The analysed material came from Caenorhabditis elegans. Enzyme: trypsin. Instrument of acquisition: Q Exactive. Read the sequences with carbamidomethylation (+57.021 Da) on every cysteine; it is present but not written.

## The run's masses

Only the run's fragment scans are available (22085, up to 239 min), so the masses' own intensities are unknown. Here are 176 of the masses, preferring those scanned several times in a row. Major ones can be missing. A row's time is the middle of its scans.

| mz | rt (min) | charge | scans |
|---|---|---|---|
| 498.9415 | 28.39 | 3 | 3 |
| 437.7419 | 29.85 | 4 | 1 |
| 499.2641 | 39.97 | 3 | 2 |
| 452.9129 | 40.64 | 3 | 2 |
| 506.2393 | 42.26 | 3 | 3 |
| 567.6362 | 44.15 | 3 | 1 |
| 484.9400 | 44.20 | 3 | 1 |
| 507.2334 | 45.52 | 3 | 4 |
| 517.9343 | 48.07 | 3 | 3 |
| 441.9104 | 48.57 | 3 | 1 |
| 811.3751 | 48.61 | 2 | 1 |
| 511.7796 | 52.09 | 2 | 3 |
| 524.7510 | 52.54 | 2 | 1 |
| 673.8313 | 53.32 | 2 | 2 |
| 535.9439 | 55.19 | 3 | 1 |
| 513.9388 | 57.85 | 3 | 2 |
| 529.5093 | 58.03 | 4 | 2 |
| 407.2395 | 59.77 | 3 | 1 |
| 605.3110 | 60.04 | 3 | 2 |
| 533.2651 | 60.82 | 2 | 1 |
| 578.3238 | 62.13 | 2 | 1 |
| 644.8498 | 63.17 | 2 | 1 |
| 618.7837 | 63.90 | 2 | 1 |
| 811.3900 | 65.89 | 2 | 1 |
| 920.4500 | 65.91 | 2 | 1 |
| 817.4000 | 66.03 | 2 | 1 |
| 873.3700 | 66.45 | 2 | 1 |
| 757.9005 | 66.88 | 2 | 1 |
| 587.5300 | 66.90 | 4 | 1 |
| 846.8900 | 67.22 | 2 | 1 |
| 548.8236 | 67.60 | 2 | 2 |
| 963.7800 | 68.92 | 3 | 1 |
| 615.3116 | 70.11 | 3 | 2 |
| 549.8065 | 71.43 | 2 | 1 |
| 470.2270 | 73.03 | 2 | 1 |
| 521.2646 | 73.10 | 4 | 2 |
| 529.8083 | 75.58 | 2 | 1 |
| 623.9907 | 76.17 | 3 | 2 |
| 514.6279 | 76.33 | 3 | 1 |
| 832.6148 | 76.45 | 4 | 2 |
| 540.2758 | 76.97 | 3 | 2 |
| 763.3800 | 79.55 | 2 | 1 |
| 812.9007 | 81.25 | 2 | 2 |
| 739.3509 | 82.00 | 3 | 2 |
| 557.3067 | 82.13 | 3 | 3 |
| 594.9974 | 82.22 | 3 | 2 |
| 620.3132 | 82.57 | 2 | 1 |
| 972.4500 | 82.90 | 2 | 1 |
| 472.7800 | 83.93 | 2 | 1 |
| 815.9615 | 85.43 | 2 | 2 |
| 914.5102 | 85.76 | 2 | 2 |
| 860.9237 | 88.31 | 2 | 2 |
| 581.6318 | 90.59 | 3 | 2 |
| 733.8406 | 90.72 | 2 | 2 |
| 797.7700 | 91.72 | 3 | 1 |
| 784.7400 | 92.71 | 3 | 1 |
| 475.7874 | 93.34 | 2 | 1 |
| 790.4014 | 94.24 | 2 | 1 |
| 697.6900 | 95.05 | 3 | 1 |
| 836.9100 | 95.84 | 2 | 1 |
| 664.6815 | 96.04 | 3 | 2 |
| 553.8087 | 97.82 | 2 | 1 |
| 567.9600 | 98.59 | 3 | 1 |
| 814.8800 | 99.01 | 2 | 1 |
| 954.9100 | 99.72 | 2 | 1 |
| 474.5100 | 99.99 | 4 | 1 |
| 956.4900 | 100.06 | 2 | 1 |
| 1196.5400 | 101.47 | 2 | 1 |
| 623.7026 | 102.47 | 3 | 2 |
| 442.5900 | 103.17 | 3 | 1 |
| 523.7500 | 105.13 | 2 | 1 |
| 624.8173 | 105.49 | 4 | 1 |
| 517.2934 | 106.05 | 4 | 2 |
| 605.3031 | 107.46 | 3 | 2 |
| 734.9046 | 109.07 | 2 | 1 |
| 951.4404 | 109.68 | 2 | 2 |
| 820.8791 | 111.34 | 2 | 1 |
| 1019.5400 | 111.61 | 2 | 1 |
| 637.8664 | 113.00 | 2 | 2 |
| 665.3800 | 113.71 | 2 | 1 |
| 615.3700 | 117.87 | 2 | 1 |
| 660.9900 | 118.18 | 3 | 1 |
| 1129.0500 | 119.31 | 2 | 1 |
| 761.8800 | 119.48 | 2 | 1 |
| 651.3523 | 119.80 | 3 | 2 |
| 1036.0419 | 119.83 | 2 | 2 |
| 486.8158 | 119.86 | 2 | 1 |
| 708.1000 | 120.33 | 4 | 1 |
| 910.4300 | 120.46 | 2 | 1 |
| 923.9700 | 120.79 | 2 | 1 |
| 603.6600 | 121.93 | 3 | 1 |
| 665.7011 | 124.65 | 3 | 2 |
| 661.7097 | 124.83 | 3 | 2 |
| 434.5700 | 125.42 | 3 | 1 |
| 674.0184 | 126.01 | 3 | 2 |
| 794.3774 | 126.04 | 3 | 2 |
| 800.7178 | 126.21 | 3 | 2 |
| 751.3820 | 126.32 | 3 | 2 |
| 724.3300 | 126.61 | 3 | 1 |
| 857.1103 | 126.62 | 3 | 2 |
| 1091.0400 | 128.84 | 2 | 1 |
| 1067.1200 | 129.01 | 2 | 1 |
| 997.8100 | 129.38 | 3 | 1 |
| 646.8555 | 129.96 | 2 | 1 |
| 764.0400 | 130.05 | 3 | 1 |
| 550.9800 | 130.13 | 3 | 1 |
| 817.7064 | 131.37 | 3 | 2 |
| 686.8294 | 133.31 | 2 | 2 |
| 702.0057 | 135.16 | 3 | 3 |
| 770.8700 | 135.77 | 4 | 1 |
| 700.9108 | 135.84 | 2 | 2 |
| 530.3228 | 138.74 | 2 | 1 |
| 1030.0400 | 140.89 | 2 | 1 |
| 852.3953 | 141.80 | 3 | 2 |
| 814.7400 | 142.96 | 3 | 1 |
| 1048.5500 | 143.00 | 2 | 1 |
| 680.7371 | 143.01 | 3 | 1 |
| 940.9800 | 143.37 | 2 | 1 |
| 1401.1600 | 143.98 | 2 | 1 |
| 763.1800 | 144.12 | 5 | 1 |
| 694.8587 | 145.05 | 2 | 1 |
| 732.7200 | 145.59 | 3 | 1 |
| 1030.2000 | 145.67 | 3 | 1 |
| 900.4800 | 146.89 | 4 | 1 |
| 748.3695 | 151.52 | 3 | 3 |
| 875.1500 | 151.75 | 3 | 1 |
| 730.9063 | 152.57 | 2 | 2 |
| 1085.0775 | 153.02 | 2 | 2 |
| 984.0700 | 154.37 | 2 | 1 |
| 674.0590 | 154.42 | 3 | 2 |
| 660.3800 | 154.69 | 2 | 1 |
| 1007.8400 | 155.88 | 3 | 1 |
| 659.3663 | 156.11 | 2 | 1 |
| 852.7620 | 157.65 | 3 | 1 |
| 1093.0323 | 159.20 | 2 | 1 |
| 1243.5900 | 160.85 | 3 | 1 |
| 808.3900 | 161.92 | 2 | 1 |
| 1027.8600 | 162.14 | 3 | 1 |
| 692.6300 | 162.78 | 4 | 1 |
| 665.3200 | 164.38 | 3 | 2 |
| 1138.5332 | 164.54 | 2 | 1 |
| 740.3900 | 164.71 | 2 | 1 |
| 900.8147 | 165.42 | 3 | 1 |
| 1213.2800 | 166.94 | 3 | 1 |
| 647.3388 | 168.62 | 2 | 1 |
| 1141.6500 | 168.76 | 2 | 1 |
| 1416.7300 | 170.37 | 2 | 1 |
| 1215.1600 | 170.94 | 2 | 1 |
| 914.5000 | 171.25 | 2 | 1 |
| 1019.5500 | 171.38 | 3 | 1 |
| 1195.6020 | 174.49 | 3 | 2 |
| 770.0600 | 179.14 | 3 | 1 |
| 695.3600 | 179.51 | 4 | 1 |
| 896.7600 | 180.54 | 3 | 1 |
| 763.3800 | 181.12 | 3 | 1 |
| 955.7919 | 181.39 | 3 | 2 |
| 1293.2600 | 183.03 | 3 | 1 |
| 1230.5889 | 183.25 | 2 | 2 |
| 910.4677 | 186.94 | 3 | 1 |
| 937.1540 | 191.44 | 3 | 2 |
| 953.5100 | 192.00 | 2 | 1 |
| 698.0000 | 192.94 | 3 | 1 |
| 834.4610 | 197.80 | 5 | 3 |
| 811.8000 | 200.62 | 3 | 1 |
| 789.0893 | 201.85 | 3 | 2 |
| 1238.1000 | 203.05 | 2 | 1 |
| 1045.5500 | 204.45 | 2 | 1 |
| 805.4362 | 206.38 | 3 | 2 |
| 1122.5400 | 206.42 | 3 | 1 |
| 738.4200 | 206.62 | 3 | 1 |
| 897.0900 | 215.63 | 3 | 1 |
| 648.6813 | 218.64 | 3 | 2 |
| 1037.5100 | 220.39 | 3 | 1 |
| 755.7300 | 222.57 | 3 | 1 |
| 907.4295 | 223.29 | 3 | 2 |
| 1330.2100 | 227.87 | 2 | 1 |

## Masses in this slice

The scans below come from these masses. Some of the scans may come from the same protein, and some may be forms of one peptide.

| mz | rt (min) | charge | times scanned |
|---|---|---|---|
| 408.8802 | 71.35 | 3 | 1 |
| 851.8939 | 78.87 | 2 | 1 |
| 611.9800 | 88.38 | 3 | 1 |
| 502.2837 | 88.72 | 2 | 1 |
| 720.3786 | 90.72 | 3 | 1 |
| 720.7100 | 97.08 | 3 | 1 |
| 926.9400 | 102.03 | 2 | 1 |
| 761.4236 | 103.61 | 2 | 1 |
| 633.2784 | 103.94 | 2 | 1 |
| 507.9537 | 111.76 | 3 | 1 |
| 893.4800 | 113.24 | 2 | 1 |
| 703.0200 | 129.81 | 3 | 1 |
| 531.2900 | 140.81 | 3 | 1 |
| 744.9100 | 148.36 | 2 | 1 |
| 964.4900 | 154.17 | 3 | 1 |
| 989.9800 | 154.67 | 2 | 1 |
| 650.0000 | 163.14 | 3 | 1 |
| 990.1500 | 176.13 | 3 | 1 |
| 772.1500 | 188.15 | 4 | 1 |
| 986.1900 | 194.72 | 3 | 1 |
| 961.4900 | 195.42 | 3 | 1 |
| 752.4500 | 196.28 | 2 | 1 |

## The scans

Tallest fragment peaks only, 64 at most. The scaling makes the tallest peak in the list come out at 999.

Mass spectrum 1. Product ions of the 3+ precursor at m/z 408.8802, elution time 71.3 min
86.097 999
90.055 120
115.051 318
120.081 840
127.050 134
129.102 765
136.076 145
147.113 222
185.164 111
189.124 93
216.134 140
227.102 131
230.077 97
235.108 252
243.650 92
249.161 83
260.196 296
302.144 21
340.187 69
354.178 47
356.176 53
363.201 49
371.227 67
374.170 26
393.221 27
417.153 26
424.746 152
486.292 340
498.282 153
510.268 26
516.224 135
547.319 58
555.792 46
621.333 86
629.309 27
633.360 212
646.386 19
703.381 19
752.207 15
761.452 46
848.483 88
Peptide call: GGDFSKFPELK
Match probability: 99%
Identified fragments:
* 147.113 = y(1)
* 260.196 = y(2)
* 486.292 = y(4)
* 243.650 = y(4)^2
* 633.360 = y(5)
* 761.452 = y(6)
* 848.483 = y(7)
* 424.746 = y(7)^2
* 498.282 = y(8)^2
* 555.792 = y(9)^2
* 115.051 = b(2)
* 230.077 = b(3)
* 129.102 = y(1)-H2O
* 371.227 = y(3)-H2O
* 216.134 = internal SK
* 227.102 = internal PE
* 235.108 = internal FS
* 340.187 = internal PEL
* 363.201 = internal FSK
* 374.170 = internal FPE
* 510.268 = internal FSKF
* 86.097 = imm(L/I)
* 120.081 = imm(F)

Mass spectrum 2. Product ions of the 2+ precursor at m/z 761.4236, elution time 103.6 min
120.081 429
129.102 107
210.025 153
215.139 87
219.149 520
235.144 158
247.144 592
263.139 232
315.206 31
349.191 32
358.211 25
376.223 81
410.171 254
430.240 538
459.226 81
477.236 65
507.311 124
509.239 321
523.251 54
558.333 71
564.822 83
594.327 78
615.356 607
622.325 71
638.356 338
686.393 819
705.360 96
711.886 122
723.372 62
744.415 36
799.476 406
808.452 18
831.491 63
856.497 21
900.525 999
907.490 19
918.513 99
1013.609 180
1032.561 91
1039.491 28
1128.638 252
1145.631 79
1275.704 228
Peptide call: VFFDITIAGKPTGR
Match probability: 99%
Identified fragments:
* 430.240 = y(4)
* 558.333 = y(5)
* 615.356 = y(6)
* 686.393 = y(7)
* 799.476 = y(8)
* 900.525 = y(9)
* 1013.609 = y(10)
* 507.311 = y(10)^2
* 1128.638 = y(11)
* 564.822 = y(11)^2
* 1275.704 = y(12)
* 638.356 = y(12)^2
* 711.886 = y(13)^2
* 247.144 = b(2)
* 509.239 = b(4)
* 622.325 = b(5)
* 723.372 = b(6)
* 907.490 = b(8)
* 705.360 = b(6)-H2O
* 219.149 = a(2)
* 594.327 = a(5)
* 215.139 = internal IT
* 410.171 = internal FFD
* 477.236 = internal FDIT
* 523.251 = internal FFDI
* 120.081 = imm(F)

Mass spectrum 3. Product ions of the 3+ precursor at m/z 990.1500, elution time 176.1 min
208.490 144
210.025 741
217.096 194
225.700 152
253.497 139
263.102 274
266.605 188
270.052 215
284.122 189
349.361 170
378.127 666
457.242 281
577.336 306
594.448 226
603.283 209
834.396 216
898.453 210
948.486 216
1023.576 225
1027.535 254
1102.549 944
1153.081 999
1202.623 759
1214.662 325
Peptide call: no confident match

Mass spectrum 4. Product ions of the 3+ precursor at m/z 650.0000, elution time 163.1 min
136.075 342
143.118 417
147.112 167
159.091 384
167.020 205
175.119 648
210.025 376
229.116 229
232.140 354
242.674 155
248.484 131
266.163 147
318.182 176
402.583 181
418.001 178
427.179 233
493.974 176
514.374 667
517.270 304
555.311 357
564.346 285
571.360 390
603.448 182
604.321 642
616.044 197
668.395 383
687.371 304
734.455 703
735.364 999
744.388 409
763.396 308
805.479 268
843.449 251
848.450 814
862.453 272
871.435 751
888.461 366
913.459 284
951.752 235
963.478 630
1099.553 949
Peptide call: GRWTELGALDIMQMLGR selected as M+1
Match probability: 90%
Identified fragments:
* 175.119 = y(1)
* 232.140 = y(2)
* 604.321 = y(5)
* 735.364 = y(6)
* 848.450 = y(7)
* 963.478 = y(8)
* 871.435 = b(8)
* 1099.553 = b(10)
* 843.449 = a(8)
* 159.091 = imm(W)

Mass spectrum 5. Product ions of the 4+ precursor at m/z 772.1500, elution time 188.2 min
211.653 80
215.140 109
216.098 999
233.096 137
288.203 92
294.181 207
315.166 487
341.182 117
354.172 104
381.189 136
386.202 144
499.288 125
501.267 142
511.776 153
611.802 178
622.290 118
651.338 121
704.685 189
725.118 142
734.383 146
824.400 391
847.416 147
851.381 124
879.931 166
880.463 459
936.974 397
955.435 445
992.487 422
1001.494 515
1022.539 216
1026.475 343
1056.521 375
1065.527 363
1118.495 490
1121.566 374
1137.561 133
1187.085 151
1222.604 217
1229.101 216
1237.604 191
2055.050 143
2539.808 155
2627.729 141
Peptide call: TNVALLTMLQEIGNHLAEDGSVKLDEFK
Match probability: 90%
Identified fragments:
* 294.181 = y(2)
* 651.338 = y(5)
* 1022.539 = y(9)
* 511.776 = y(9)^2
* 1137.561 = y(10)
* 879.931 = y(16)^2
* 1121.566 = y(20)^2
* 1187.085 = y(21)^2
* 1237.604 = y(22)^2
* 216.098 = b(2)
* 315.166 = b(3)
* 386.202 = b(4)
* 499.288 = b(5)
* 992.487 = y(18)-NH3^2
* 1056.521 = y(19)-NH3^2
* 1229.101 = y(22)-NH3^2
* 215.140 = internal LT
* 233.096 = internal TM

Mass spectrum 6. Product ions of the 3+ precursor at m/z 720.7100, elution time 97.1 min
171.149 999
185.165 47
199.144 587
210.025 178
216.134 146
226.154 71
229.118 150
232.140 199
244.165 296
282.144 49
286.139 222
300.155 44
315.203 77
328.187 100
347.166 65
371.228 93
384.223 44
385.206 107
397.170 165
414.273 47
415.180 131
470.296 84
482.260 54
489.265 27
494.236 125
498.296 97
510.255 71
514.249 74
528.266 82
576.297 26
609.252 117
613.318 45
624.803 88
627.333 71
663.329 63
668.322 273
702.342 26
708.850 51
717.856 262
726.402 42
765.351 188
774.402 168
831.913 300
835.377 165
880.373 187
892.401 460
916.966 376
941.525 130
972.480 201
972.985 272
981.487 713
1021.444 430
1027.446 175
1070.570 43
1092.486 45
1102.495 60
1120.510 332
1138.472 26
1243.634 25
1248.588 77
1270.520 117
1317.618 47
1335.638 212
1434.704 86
Peptide call: VVEGLDIVSKVEGN[+0.9840]GSSSGTPK
Match probability: 99%
Identified fragments:
* 244.165 = y(2)
* 489.265 = y(5)
* 576.297 = y(6)
* 663.329 = y(7)
* 835.377 = y(9)
* 892.401 = y(10)
* 1021.444 = y(11)
* 1120.510 = y(12)
* 624.803 = y(13)^2
* 1335.638 = y(14)
* 668.322 = y(14)^2
* 1434.704 = y(15)
* 717.856 = y(15)^2
* 774.402 = y(16)^2
* 831.913 = y(17)^2
* 916.966 = y(19)^2
* 981.487 = y(20)^2
* 199.144 = b(2)
* 328.187 = b(3)
* 385.206 = b(4)
* 498.296 = b(5)
* 613.318 = b(6)
* 726.402 = b(7)
* 226.154 = y(2)-H2O
* 384.223 = y(4)-H2O
* 702.342 = y(8)-H2O
* 1102.495 = y(12)-H2O
* 1317.618 = y(14)-H2O
* 708.850 = y(15)-H2O^2
* 972.480 = y(20)-H2O^2
* 171.149 = a(2)
* 470.296 = a(5)
* 216.134 = internal SK
* 229.118 = internal VE
* 282.144 = internal EGL-H2O
* 286.139 = internal VEG
* 300.155 = internal EGL
* 315.203 = internal VSK
* 414.273 = internal VSKV
* 415.180 = internal EGLD
* 972.985 = y(20)-H2O^2 isotope

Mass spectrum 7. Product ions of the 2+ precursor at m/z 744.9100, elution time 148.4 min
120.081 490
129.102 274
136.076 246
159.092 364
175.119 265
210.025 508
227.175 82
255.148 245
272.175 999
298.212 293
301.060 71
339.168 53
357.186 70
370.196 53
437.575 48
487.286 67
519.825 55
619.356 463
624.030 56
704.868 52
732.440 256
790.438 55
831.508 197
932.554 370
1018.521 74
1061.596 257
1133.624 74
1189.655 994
Peptide call: WIGAETVLPISFR
Match probability: 99%
Identified fragments:
* 175.119 = y(1)
* 619.356 = y(5)
* 732.440 = y(6)
* 831.508 = y(7)
* 932.554 = y(8)
* 1061.596 = y(9)
* 1189.655 = y(11)
* 272.175 = a(2)
* 120.081 = imm(F)
* 159.092 = imm(W)

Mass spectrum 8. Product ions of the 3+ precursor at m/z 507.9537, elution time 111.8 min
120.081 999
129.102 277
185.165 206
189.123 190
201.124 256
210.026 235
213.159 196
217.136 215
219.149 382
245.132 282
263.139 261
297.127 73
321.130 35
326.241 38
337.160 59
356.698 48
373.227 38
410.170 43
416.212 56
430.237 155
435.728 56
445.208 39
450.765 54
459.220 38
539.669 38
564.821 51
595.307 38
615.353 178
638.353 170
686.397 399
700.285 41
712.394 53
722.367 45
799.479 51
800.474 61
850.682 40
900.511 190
The same neutral mass as scan 2, in a different charge state, but 8 min later. The peaks in common include scan 2's y(4), y(6), y(7), y(8), y(9), y(11)^2 and y(12)^2.
Peptide call: VFFDITIAGKPTGR
Match probability: 99%
Identified fragments:
* 430.237 = y(4)
* 615.353 = y(6)
* 686.397 = y(7)
* 799.479 = y(8)
* 900.511 = y(9)
* 450.765 = y(9)^2
* 564.821 = y(11)^2
* 638.353 = y(12)^2
* 219.149 = a(2)
* 410.170 = internal FFD
* 120.081 = imm(F)

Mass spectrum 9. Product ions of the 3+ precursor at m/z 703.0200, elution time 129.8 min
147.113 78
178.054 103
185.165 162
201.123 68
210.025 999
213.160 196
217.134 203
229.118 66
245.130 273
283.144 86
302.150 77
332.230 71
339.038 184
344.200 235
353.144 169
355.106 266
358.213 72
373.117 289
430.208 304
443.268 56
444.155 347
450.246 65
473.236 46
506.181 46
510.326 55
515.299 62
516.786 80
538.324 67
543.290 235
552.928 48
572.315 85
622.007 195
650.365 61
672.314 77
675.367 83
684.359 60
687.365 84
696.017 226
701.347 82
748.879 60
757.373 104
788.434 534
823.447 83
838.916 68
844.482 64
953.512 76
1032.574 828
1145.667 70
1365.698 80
Peptide call: ETCAAPFGQLPFLEVDGKK
Match probability: 90%
Identified fragments:
* 147.113 = y(1)
* 332.230 = y(3)
* 675.367 = y(6)
* 1032.574 = y(9)
* 516.786 = y(9)^2
* 1145.667 = y(10)
* 823.447 = y(15)^2
* 373.117 = b(3)-H2O
* 444.155 = b(4)-H2O
* 302.150 = internal PFG
* 358.213 = internal LPF
* 430.208 = internal PFGQ
* 543.290 = internal PFGQL
* 701.347 = internal PFLEVD

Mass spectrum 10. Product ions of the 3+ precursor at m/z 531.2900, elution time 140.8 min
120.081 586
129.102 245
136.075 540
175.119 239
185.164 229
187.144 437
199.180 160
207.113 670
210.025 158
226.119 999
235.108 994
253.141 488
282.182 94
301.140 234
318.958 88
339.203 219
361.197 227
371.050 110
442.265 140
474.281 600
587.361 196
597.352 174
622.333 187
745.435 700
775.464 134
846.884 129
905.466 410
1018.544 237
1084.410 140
Peptide call: no confident match

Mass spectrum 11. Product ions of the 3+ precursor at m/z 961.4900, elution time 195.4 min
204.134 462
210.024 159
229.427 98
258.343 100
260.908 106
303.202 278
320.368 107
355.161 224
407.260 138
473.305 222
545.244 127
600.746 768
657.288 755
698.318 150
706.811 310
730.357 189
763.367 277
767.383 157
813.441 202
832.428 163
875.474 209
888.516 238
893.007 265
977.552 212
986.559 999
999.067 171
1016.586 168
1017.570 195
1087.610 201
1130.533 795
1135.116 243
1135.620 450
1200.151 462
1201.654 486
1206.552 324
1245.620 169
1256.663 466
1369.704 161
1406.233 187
Peptide call: NAADDRDAENQLVLLLGFDQFEFIK selected as M+1
Match probability: 70%
Identified fragments:
* 407.260 = y(3)
* 204.134 = y(3)^2
* 1130.533 = y(9)
* 600.746 = b(11)^2
* 657.288 = b(12)^2
* 706.811 = b(13)^2
* 763.367 = b(14)^2
* 698.318 = b(13)-NH3^2

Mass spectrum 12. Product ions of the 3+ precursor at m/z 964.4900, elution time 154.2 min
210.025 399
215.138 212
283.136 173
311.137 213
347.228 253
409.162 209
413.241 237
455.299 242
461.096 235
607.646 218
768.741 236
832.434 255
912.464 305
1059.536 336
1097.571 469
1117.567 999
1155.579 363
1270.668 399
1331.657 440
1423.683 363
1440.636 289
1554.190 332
Peptide call: KNVILLGDSVGDAFMDVGVEEEQVSLK
Match probability: 60%
Identified fragments:
* 347.228 = y(3)
* 832.434 = y(7)
* 1117.567 = y(10)
* 1331.657 = y(12)
* 455.299 = b(4)
* 215.138 = y(4)-NH3^2

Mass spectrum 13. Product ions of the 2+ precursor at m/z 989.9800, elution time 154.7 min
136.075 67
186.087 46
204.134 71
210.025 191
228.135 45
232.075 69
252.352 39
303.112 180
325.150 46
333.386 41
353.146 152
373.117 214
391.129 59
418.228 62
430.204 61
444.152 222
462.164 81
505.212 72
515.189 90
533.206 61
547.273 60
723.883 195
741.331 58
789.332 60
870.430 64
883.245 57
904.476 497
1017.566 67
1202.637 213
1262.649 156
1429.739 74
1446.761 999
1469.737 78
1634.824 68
Relative to scan 9, this peptide measures about 128.09 Da lighter. Shifted by that mass: scan 9's y(3) to 204.134 (y(2) here), y(6) to 547.273 (y(5) here), y(9) to 904.476 (y(8) here), y(10) to 1017.566 (y(9) here).
Peptide call: ETCAAPFGQLPFLEVDGK
Match probability: 99%
Identified fragments:
* 204.134 = y(2)
* 418.228 = y(4)
* 547.273 = y(5)
* 904.476 = y(8)
* 1017.566 = y(9)
* 1202.637 = y(11)
* 1446.761 = y(13)
* 723.883 = y(13)^2
* 391.129 = b(3)
* 462.164 = b(4)
* 533.206 = b(5)
* 1429.739 = y(13)-NH3
* 373.117 = b(3)-H2O
* 444.152 = b(4)-H2O
* 515.189 = b(5)-H2O
* 186.087 = internal GQ
* 232.075 = internal CA
* 303.112 = internal CAA

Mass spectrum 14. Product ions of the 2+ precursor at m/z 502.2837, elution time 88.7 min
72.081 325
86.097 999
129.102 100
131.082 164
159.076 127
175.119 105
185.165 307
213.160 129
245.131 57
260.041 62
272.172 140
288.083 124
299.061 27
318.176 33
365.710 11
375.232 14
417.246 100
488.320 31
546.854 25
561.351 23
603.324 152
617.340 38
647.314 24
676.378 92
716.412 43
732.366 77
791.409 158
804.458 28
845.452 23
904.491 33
Peptide call: VLDGMLTVR
Match probability: 99%
Identified fragments:
* 175.119 = y(1)
* 375.232 = y(3)
* 488.320 = y(4)
* 676.378 = y(6)
* 791.409 = y(7)
* 904.491 = y(8)
* 213.160 = b(2)
* 185.165 = a(2)
* 245.131 = internal ML
* 72.081 = imm(V)
* 86.097 = imm(L/I)
Probably co-isolated: SALDLWNGK (2+), giving b(2) 159.076, y(3) 318.176, y(5) 617.340, y(6) 732.366, y(7) 845.452

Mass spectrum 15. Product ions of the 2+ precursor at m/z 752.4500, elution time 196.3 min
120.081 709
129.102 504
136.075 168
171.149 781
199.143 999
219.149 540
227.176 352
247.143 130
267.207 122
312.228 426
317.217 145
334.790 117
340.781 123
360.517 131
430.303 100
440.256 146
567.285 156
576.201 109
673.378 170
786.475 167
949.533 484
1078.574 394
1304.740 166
Peptide call: VVLLEYLNELLGK selected as M+1
Match probability: 99%
Identified fragments:
* 317.217 = y(3)
* 430.303 = y(4)
* 673.378 = y(6)
* 786.475 = y(7)
* 949.533 = y(8)
* 1078.574 = y(9)
* 1304.740 = y(11)
* 199.143 = b(2)
* 312.228 = b(3)
* 129.102 = y(1)-H2O
* 171.149 = a(2)
* 227.176 = internal LL
* 136.075 = imm(Y)

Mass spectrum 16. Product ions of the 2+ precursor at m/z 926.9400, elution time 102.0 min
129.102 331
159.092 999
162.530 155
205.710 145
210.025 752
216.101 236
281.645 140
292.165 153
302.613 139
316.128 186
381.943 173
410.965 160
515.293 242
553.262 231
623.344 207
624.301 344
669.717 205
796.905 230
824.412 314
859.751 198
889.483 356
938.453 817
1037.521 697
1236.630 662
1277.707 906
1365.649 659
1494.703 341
Peptide call: TAWEEAQVNSLADQYK
Match probability: 99%
Identified fragments:
* 553.262 = y(4)
* 624.301 = y(5)
* 824.412 = y(7)
* 938.453 = y(8)
* 1037.521 = y(9)
* 1236.630 = y(11)
* 1365.649 = y(12)
* 1494.703 = y(13)
* 129.102 = y(1)-H2O
* 292.165 = y(2)-H2O
* 316.128 = internal WE
* 159.092 = imm(W)

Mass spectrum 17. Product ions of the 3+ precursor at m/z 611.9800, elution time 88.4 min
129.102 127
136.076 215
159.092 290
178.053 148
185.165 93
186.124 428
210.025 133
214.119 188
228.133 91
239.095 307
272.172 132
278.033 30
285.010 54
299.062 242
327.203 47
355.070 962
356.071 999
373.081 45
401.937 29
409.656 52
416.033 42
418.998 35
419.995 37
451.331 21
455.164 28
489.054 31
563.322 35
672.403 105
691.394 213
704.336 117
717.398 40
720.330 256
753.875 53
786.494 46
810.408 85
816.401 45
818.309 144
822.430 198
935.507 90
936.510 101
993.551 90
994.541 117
Peptide call: NVLVDNNELMGAYKPR selected as M+1
Match probability: 99%
Identified fragments:
* 272.172 = y(2)
* 563.322 = y(4)
* 691.394 = y(6)
* 822.430 = y(7)
* 935.507 = y(8)
* 704.336 = y(12)^2
* 753.875 = y(13)^2
* 810.408 = y(14)^2
* 214.119 = b(2)
* 327.203 = b(3)
* 186.124 = a(2)
* 136.076 = imm(Y)
* 936.510 = y(8) isotope

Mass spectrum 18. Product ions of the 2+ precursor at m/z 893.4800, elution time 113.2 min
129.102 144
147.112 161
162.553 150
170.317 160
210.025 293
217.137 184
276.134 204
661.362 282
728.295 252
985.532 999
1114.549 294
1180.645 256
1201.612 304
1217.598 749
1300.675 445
Peptide call: MLAGIVSEPNLSNAEIK
Match probability: 90%
Identified fragments:
* 147.112 = y(1)
* 661.362 = y(6)
* 985.532 = y(9)
* 1201.612 = y(11)
* 1300.675 = y(12)
* 129.102 = y(1)-H2O
* 217.137 = a(2)

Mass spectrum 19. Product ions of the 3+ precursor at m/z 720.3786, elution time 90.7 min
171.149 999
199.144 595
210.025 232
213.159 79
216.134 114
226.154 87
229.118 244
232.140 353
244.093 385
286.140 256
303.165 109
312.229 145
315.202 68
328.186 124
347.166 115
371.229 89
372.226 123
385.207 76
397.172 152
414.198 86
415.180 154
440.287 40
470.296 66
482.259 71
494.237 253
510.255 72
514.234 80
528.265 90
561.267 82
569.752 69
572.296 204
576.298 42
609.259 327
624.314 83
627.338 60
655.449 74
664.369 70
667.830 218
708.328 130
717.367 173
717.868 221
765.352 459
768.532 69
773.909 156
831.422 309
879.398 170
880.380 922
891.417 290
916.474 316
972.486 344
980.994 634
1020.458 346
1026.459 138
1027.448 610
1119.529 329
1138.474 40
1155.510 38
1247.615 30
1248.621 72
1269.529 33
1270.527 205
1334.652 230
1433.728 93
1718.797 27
Against scan 6, the neutral mass is about 0.99 Da lighter. Recurring here: that scan's b(2), b(3), b(4) and y(6). Shifted by that mass, divided by the ion's charge: that scan's y(10) to 891.417, y(11) to 1020.458, y(12) to 1119.529, y(13)^2 to 624.314, y(14) to 1334.652.
Peptide call: VVEGLDIVSKVEGNGSSSGTPK
Match probability: 99%
Identified fragments:
* 576.298 = y(6)
* 891.417 = y(10)
* 1020.458 = y(11)
* 1119.529 = y(12)
* 1247.615 = y(13)
* 624.314 = y(13)^2
* 1334.652 = y(14)
* 667.830 = y(14)^2
* 1433.728 = y(15)
* 717.367 = y(15)^2
* 773.909 = y(16)^2
* 831.422 = y(17)^2
* 916.474 = y(19)^2
* 980.994 = y(20)^2
* 199.144 = b(2)
* 328.186 = b(3)
* 385.207 = b(4)
* 226.154 = y(2)-H2O
* 972.486 = y(20)-NH3^2
* 171.149 = a(2)
* 213.159 = internal IV
* 216.134 = internal SK
* 229.118 = internal VE
* 286.140 = internal VEG
* 315.202 = internal VSK
* 415.180 = internal EGLD
* 717.868 = y(15)^2 isotope

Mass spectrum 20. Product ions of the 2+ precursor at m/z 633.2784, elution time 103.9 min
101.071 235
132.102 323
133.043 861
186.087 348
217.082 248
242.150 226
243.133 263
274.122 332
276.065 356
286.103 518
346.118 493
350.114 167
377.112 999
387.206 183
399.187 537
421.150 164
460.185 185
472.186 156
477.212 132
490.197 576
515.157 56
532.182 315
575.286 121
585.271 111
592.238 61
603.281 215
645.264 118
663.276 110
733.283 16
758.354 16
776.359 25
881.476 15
Peptide call: SECLIADCGQL
Match probability: 99%
Identified fragments:
* 132.102 = y(1)
* 477.212 = y(4)
* 592.238 = y(5)
* 663.276 = y(6)
* 776.359 = y(7)
* 217.082 = b(2)
* 377.112 = b(3)
* 490.197 = b(4)
* 603.281 = b(5)
* 242.150 = y(2)-H2O
* 243.133 = y(2)-NH3
* 460.185 = y(4)-NH3
* 645.264 = y(6)-H2O
* 758.354 = y(7)-H2O
* 472.186 = b(4)-H2O
* 585.271 = b(5)-H2O
* 575.286 = a(5)
* 186.087 = internal GQ
* 274.122 = internal CL
* 276.065 = internal DC
* 346.118 = internal CGQ
* 387.206 = internal CLI
* 101.071 = imm(Q)
* 133.043 = imm(C(cam))

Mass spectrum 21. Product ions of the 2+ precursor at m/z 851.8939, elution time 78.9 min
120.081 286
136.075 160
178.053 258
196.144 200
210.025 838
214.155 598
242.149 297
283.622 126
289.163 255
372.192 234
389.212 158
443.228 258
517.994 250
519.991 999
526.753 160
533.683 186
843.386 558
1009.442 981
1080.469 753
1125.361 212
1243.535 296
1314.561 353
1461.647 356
Peptide call: QIFAYAGQQYEDNR
Match probability: 90%
Identified fragments:
* 289.163 = y(2)
* 1009.442 = y(8)
* 1080.469 = y(9)
* 1243.535 = y(10)
* 1314.561 = y(11)
* 1461.647 = y(12)
* 242.149 = b(2)
* 389.212 = b(3)
* 372.192 = b(3)-NH3
* 443.228 = b(4)-NH3
* 214.155 = a(2)
* 843.386 = precursor-NH3^2
* 120.081 = imm(F)
* 136.075 = imm(Y)

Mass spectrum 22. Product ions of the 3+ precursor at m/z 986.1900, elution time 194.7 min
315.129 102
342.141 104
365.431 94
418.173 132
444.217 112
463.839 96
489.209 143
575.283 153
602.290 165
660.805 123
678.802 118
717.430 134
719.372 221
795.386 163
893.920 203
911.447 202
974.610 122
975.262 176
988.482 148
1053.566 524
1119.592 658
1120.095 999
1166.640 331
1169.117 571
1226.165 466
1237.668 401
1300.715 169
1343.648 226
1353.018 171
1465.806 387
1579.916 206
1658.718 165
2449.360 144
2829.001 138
Peptide call: ASGSGFLVGDSLTWIDLAIAQHSADLIAK
Match probability: 60%
Identified fragments:
* 1053.566 = y(10)
* 1166.640 = y(11)
* 1237.668 = y(12)
* 1465.806 = y(14)
* 1119.592 = y(21)^2
* 1169.117 = y(22)^2
* 719.372 = b(8)
* 342.141 = b(5)-H2O
* 489.209 = b(6)-H2O
* 602.290 = b(7)-H2O
* 1120.095 = y(21)^2 isotope

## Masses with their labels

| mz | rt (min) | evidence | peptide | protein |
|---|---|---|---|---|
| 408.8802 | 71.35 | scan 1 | GGDFSKFPELK | gst-5 |
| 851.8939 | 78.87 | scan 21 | QIFAYAGQQYEDNR | gst-5 |
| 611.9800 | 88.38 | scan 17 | NVLVDNNELMGAYKPR selected as M+1 | snrp-200 |
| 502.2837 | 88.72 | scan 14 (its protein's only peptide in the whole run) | VLDGMLTVR | cyn-11 (rests on one peptide) |
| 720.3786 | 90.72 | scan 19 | VVEGLDIVSKVEGNGSSSGTPK | cyn-7 |
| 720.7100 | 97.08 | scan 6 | VVEGLDIVSKVEGN[+0.9840]GSSSGTPK | cyn-7 |
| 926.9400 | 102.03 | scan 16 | TAWEEAQVNSLADQYK | gst-5 |
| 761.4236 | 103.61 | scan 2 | VFFDITIAGKPTGR | cyn-7 |
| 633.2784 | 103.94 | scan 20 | SECLIADCGQL | cyn-7 |
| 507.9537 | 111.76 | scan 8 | VFFDITIAGKPTGR | cyn-7 |
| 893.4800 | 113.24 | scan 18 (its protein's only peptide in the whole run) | MLAGIVSEPNLSNAEIK | cls-2 (rests on one peptide) |
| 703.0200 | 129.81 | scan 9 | ETCAAPFGQLPFLEVDGKK | gst-5 |
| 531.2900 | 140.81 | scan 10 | unknown | - |
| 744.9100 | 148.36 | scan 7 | WIGAETVLPISFR | snrp-200 |
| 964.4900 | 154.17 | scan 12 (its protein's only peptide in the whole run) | KNVILLGDSVGDAFMDVGVEEEQVSLK (uncertain) | 5'-nucleotidase (Q95ZJ9), if the peptide is right (rests on one peptide) |
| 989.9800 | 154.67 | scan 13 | ETCAAPFGQLPFLEVDGK | gst-5 |
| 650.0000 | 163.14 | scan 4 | GRWTELGALDIMQMLGR selected as M+1 | snrp-200 |
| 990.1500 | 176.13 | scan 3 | unknown | - |
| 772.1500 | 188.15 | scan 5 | TNVALLTMLQEIGNHLAEDGSVKLDEFK | snrp-200 |
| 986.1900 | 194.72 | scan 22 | ASGSGFLVGDSLTWIDLAIAQHSADLIAK (uncertain) | gst-5, if the peptide is right |
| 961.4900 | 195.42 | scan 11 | NAADDRDAENQLVLLLGFDQFEFIK selected as M+1 (uncertain) | snrp-200, if the peptide is right |
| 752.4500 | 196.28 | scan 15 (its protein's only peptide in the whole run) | VVLLEYLNELLGK selected as M+1 | cls-2 (rests on one peptide) |

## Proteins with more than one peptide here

- Scans 1, 9, 13, 16 and 21: 5 peptides of Probable glutathione S-transferase 5 (gst-5, Q09596). These scans cover residues 20-33, 44-62, 83-98 and 173-183 of its 207 residues. Scan 22 may belong here too.
- Scans 2, 6, 8, 19 and 20: 3 peptides of Peptidyl-prolyl cis-trans isomerase 7 (cyn-7, P52015). These scans cover residues 6-19 and 139-171 of its 171 residues.
- Scans 4, 5, 7 and 17: 4 peptides of U5 small nuclear ribonucleoprotein 200 kDa helicase (snrp-200, Q9U2G0). These scans cover residues 85-100, 504-531, 832-848 and 1268-1280 of its 2145 residues. Scan 11 may belong here too.
- Scans 15 and 18: 2 peptides of Protein CLASP-2 (cls-2, P32744). These scans cover residues 485-501 and 598-610 of its 1020 residues.